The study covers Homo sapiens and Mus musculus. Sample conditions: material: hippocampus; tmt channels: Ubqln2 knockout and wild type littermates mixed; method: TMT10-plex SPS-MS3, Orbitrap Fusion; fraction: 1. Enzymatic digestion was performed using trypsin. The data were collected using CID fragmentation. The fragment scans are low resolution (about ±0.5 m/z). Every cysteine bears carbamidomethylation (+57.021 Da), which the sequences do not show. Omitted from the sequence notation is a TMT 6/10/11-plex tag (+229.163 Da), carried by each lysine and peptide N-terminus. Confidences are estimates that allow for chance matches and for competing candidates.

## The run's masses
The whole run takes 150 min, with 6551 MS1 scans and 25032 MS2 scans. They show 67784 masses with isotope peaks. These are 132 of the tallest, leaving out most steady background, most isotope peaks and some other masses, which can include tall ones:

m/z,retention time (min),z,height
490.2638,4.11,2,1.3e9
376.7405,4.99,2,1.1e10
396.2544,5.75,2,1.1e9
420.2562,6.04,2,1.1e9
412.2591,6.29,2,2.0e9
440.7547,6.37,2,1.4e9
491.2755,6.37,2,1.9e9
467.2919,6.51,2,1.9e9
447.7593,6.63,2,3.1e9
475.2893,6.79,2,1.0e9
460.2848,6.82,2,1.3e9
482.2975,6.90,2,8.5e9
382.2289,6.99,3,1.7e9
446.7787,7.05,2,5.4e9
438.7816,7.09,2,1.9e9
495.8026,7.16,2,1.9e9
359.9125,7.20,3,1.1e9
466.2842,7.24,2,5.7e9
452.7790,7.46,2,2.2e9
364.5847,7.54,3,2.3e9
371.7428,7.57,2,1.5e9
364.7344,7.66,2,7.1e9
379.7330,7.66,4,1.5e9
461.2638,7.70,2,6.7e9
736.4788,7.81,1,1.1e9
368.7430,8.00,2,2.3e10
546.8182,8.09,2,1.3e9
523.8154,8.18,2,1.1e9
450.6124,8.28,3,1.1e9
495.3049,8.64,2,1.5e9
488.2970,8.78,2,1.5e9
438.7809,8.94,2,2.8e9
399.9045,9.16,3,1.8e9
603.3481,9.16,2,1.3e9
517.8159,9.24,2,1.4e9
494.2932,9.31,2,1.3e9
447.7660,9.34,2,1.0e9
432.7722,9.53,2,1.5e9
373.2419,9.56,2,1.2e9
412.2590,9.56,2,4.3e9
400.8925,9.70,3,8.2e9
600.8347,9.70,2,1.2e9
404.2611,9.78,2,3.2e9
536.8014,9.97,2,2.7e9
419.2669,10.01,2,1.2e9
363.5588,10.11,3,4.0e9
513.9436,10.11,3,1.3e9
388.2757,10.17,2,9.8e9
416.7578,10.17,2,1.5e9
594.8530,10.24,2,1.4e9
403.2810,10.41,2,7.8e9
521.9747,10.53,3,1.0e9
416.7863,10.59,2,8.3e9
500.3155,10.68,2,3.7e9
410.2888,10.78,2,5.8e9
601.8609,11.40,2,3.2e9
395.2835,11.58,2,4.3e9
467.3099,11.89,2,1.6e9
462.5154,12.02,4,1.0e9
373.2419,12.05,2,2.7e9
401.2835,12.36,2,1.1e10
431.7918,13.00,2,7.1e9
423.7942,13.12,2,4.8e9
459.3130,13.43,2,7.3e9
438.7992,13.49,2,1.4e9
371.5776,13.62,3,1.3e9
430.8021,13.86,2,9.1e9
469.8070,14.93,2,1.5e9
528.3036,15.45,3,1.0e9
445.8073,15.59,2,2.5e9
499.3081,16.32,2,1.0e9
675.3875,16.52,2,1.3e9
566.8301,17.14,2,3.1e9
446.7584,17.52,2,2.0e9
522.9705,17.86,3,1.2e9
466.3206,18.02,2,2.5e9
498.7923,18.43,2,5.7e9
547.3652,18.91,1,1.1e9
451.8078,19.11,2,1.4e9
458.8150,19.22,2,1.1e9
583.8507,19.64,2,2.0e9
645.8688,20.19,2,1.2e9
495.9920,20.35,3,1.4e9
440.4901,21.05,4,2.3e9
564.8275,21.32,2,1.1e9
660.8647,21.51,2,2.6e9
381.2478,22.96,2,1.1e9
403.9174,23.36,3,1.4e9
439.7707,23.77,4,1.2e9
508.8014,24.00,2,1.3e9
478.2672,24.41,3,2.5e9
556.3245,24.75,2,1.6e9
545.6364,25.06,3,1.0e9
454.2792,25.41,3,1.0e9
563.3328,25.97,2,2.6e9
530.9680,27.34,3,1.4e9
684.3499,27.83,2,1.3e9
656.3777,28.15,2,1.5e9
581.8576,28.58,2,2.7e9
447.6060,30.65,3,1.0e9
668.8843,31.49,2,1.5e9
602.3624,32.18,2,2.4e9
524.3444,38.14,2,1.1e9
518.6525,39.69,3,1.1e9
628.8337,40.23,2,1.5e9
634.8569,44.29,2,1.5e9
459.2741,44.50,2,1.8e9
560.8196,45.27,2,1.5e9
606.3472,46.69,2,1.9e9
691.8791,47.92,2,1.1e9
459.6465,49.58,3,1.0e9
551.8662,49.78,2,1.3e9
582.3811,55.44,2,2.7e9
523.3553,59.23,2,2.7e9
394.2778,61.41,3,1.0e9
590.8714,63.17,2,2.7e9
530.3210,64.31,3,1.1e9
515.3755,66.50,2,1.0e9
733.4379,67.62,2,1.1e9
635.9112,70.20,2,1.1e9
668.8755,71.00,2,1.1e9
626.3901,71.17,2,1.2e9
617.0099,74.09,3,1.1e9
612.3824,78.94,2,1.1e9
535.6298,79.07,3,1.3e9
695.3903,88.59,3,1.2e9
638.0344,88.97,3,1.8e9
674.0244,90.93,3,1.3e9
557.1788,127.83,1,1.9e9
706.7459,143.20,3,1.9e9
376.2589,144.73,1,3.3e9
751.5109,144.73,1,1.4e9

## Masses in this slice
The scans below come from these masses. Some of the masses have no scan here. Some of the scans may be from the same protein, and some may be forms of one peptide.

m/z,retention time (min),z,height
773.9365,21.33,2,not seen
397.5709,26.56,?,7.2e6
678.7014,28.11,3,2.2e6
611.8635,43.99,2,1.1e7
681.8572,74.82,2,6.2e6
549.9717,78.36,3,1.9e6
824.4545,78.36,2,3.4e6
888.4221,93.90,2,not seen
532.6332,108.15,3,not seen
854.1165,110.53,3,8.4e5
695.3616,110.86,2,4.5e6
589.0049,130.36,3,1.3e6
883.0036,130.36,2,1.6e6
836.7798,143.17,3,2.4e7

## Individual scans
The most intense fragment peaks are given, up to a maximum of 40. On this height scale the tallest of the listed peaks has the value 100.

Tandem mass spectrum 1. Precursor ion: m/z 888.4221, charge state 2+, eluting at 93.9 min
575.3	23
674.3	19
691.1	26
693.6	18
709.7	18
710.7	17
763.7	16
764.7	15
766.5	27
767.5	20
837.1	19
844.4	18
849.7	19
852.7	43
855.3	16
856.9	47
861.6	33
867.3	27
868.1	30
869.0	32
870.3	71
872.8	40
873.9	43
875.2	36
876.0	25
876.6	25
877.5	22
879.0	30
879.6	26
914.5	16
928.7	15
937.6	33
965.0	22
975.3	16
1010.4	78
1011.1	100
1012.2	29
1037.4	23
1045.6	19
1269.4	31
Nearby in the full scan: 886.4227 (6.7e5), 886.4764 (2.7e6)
ID: no reliable match

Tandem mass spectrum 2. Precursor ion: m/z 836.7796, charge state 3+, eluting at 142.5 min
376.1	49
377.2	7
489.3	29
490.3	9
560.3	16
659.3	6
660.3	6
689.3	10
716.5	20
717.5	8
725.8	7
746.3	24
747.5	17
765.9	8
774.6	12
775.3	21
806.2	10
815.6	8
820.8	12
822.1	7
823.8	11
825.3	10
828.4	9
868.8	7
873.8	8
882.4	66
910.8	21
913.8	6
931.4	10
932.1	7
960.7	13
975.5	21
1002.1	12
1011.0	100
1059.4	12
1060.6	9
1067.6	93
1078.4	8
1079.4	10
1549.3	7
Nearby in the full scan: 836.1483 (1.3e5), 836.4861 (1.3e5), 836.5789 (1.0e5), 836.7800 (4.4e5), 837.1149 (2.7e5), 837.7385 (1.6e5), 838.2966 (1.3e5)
ID: ELGEDSAFGNSLVDVGEALK (prob. 0.99)
From: Endophilin-A3 (Sh3gl3, Q62421)
Peaks accounted for: 376.1 -> y1, 377.2 -> y1 isotope, 489.3 -> y2, 490.3 -> y2 isotope, 560.3 -> y3, 689.3 -> y4, 725.8 -> b12++, 746.3 -> y5, 765.9 -> b13-H2O++, 775.3 -> b13++, 823.8 -> b14-H2O++ or b14-NH3++, 825.3 -> y14++, 828.4 -> y6-NH3, 868.8 -> y15++, 882.4 -> b15++, 910.8 -> b16++, 931.4 -> b7, 960.7 -> y7, 1011.0 -> b18++, 1059.4 -> y8, 1060.6 -> y8 isotope, 1078.4 -> b8

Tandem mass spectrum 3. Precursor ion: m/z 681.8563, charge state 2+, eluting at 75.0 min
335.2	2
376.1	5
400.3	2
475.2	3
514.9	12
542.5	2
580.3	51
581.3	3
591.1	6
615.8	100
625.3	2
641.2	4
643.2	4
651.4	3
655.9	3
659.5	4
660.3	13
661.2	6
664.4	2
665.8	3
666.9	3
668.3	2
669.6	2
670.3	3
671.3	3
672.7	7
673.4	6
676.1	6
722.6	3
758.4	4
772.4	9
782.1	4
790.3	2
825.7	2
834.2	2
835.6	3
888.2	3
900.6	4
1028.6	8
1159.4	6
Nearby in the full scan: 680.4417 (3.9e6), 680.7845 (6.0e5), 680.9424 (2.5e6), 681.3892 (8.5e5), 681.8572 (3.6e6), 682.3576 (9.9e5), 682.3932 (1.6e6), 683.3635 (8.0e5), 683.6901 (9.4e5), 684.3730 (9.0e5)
ID: AVQLMQQMAN (prob. 0.90)
From: BAR/IMD domain-containing adapter protein 2 (Baiap2, Q8BKX1)
Peaks accounted for: 335.2 -> y3, 400.3 -> b2, 591.1 -> y5, 641.2 -> b4, 772.4 -> b5, 900.6 -> b6, 1028.6 -> b7, 1159.4 -> b8

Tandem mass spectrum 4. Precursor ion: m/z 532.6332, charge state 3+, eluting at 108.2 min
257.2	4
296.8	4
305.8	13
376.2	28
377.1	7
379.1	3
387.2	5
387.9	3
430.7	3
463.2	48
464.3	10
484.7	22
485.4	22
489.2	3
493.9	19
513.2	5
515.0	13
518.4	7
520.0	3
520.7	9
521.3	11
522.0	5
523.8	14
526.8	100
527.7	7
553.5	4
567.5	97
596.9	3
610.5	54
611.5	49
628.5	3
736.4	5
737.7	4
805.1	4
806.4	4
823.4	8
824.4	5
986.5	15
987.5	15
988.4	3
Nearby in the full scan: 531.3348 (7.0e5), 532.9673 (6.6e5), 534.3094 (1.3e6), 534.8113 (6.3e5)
ID: FVPYSYFSK (prob. 0.99)
From: Oxysterol-binding protein 2 (Osbp2, Q5QNQ6)
Peaks accounted for: 305.8 -> y3++, 376.2 -> y1, 387.2 -> y4++, 430.7 -> y5++, 463.2 -> y2, 464.3 -> y2 isotope, 484.7 -> b6-H2O++, 493.9 -> b6++, 526.8 -> p-H2O+++, 567.5 -> b7++, 610.5 -> y8++, 736.4 -> b4, 823.4 -> b5, 824.4 -> b5 isotope, 986.5 -> b6

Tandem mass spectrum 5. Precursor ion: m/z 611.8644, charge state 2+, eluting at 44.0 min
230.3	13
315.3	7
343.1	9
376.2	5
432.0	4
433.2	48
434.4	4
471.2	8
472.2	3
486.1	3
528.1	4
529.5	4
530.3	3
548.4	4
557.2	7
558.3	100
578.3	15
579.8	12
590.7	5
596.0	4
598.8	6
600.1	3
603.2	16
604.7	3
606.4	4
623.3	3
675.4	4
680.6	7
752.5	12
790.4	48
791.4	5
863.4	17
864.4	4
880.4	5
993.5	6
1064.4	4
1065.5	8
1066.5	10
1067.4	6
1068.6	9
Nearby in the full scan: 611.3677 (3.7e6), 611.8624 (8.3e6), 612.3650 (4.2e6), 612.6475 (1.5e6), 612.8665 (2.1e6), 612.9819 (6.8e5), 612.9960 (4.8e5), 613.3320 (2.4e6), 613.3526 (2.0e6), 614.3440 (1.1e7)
ID: LQGFDGK (prob. 0.99)
From: Triple functional domain protein (Trio, Q0KL02)
Peaks accounted for: 315.3 -> a1, 343.1 -> b1, 376.2 -> y1, 433.2 -> y2, 434.4 -> y2 isotope, 471.2 -> b2, 472.2 -> b2 isotope, 548.4 -> y3, 675.4 -> b4, 752.5 -> y5, 790.4 -> b5, 791.4 -> b5 isotope, 863.4 -> y6-NH3, 864.4 -> y6-NH3 isotope, 880.4 -> y6

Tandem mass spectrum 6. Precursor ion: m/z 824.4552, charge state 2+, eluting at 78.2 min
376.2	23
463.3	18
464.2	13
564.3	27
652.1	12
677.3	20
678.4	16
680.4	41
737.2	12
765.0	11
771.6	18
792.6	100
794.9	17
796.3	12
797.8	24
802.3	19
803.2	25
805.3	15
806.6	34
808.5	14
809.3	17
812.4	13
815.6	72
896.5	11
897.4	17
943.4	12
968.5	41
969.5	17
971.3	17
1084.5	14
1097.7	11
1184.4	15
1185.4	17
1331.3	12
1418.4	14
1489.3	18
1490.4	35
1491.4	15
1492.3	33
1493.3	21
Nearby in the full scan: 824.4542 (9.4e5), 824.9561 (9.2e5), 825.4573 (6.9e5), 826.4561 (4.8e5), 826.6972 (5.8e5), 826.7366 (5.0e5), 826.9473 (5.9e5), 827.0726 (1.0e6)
ID: SFSEGSFLTSK (prob. 0.99)
From: Oxysterol-binding protein 2 (Osbp2, Q5QNQ6)
Peaks accounted for: 376.2 -> y1, 463.3 -> y2, 464.2 -> b2, 564.3 -> y3, 677.3 -> y4, 680.4 -> b4, 737.2 -> b5, 796.3 -> a6, 815.6 -> p-H2O++, 943.4 -> a7, 968.5 -> y7, 969.5 -> y7 isotope, 971.3 -> b7, 1084.5 -> b8, 1184.4 -> y9, 1185.4 -> b9

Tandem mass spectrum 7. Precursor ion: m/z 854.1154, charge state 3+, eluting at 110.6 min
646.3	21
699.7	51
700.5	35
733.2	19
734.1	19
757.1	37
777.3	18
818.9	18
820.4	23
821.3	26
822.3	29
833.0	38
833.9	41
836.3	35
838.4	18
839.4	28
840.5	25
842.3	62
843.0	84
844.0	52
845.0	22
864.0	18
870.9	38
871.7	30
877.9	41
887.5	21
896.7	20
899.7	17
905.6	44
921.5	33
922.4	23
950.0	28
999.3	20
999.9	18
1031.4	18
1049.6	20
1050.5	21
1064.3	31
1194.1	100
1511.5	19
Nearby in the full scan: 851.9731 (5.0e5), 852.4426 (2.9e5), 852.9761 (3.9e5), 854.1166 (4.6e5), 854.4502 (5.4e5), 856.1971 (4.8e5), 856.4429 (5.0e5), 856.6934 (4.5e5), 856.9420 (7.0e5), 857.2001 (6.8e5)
ID: LLNETSGPEDLIQTSSTEQLR (prob. 0.90)
From: Dual E2 ubiquitin-conjugating enzyme/E3 ubiquitin-protein ligase BIRC6 (Birc6, O88738)
Peaks accounted for: 646.3 -> y5, 699.7 -> b11++, 733.2 -> y6, 820.4 -> y7, 870.9 -> b14++, 887.5 -> b6, 905.6 -> b15-H2O++, 921.5 -> y8, 922.4 -> y8 isotope, 1049.6 -> y9, 1064.3 -> b18-H2O++, 1194.1 -> b20++

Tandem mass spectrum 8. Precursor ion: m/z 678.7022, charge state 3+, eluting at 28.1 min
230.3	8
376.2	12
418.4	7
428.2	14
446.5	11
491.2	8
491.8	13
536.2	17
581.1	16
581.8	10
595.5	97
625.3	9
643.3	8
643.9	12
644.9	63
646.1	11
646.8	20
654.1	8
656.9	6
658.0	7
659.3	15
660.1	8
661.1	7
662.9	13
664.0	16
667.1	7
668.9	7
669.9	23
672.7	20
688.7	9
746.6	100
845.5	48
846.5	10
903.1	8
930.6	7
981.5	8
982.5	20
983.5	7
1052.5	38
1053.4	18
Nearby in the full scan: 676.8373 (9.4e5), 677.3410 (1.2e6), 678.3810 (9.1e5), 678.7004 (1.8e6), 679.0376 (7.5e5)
ID: PTPSGPSGAAHVSGSQIVR (prob. 0.90)
From: Presequence protease, mitochondrial (Pitrm1, Q8K411)
Peaks accounted for: 428.2 -> b2, 491.2 -> b9++, 595.5 -> b11++, 644.9 -> b12++, 659.3 -> y6, 660.1 -> y6 isotope, 672.7 -> p-H2O+++, 688.7 -> b13++, 746.6 -> y7, 845.5 -> y8, 846.5 -> y8 isotope, 930.6 -> b18++, 981.5 -> b9, 982.5 -> y9, 983.5 -> y9 isotope, 1052.5 -> b10

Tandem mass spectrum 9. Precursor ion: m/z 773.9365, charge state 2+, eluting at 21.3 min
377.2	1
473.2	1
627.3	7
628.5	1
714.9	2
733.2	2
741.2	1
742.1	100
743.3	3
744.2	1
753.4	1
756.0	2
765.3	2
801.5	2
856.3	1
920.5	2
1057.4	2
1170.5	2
ID: M[Oxidation]IGAQSSPGPK (prob. 0.90)
From: Triple functional domain protein (Trio, Q0KL02)
Peaks accounted for: 627.3 -> y4, 920.5 -> b7

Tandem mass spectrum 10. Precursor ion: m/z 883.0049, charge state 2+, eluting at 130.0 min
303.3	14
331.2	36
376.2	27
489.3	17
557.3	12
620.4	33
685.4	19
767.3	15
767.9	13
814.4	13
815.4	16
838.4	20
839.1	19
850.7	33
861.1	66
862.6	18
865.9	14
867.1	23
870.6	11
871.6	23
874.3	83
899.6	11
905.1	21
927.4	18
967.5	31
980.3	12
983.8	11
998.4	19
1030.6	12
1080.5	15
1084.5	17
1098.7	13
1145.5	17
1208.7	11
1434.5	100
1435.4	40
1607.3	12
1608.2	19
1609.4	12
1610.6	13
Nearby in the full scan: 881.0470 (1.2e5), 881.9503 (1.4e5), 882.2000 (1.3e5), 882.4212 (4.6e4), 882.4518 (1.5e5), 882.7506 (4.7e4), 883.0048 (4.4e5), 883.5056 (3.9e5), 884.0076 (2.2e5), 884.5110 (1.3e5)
ID: TPEQLEAFMLK (prob. 0.99)
From: Proton-coupled zinc antiporter SLC30A9, mitochondrial (Slc30a9, Q5IRJ6)
Peaks accounted for: 303.3 -> a1, 331.2 -> b1, 376.2 -> y1, 489.3 -> y2, 557.3 -> b3, 620.4 -> y3, 685.4 -> b4, 767.3 -> y4, 838.4 -> y5, 874.3 -> p-H2O++, 927.4 -> b6, 967.5 -> y6, 998.4 -> b7, 1080.5 -> y7, 1145.5 -> b8, 1208.7 -> y8, 1434.5 -> y10, 1435.4 -> y10 isotope

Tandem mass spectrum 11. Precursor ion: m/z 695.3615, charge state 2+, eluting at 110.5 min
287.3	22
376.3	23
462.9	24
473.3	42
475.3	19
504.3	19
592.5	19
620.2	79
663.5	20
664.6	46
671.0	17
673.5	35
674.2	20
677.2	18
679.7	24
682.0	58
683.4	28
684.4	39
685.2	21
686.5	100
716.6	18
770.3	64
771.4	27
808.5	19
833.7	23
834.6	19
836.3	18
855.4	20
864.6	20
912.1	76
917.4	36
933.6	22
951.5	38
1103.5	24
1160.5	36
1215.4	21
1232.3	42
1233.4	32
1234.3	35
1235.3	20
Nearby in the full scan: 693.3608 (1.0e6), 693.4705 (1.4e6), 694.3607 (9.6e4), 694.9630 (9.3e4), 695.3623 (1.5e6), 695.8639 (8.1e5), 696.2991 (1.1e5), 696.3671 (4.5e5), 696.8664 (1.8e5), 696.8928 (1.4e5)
ID: GWFPFSYTR (prob. 0.99)
From: BAR/IMD domain-containing adapter protein 2 (Baiap2, Q8BKX1)
Peaks accounted for: 287.3 -> b1, 473.3 -> b2, 592.5 -> a3, 620.2 -> b3, 673.5 -> y5, 686.5 -> p-H2O++, 770.3 -> y6, 771.4 -> y6 isotope, 864.6 -> b5, 917.4 -> y7, 933.6 -> b6-H2O, 951.5 -> b6, 1103.5 -> y8, 1215.4 -> b8

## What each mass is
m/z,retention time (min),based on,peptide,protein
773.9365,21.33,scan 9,M[Oxidation]IGAQSSPGPK,Trio
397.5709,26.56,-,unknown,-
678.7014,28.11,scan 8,PTPSGPSGAAHVSGSQIVR,Pitrm1
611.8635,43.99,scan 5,LQGFDGK,Trio
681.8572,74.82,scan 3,AVQLMQQMAN,Baiap2
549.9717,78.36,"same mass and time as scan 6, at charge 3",SFSEGSFLTSK,Osbp2
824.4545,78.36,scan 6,SFSEGSFLTSK,Osbp2
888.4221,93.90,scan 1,unknown,-
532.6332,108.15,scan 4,FVPYSYFSK,Osbp2
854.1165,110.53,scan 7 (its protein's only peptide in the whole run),LLNETSGPEDLIQTSSTEQLR,Birc6 (rests on one peptide)
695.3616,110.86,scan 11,GWFPFSYTR,Baiap2
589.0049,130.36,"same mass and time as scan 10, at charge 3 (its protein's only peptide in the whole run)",TPEQLEAFMLK,Slc30a9 (rests on one peptide)
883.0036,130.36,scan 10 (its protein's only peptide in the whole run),TPEQLEAFMLK,Slc30a9 (rests on one peptide)
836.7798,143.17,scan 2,ELGEDSAFGNSLVDVGEALK,Sh3gl3

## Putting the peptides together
- Scans 3 and 11: 2 peptides of BAR/IMD domain-containing adapter protein 2 (Baiap2, Q8BKX1). These scans cover residues 240-249 and 426-434 of its 535 residues.
- Scans 4 and 6: 2 peptides of Oxysterol-binding protein 2 (Osbp2, Q5QNQ6). These scans cover residues 428-438 and 714-722 of its 908 residues.
- Scans 5 and 9: 2 peptides of Triple functional domain protein (Trio, Q0KL02). These scans cover residues 1757-1767 and 2151-2157 of its 3102 residues.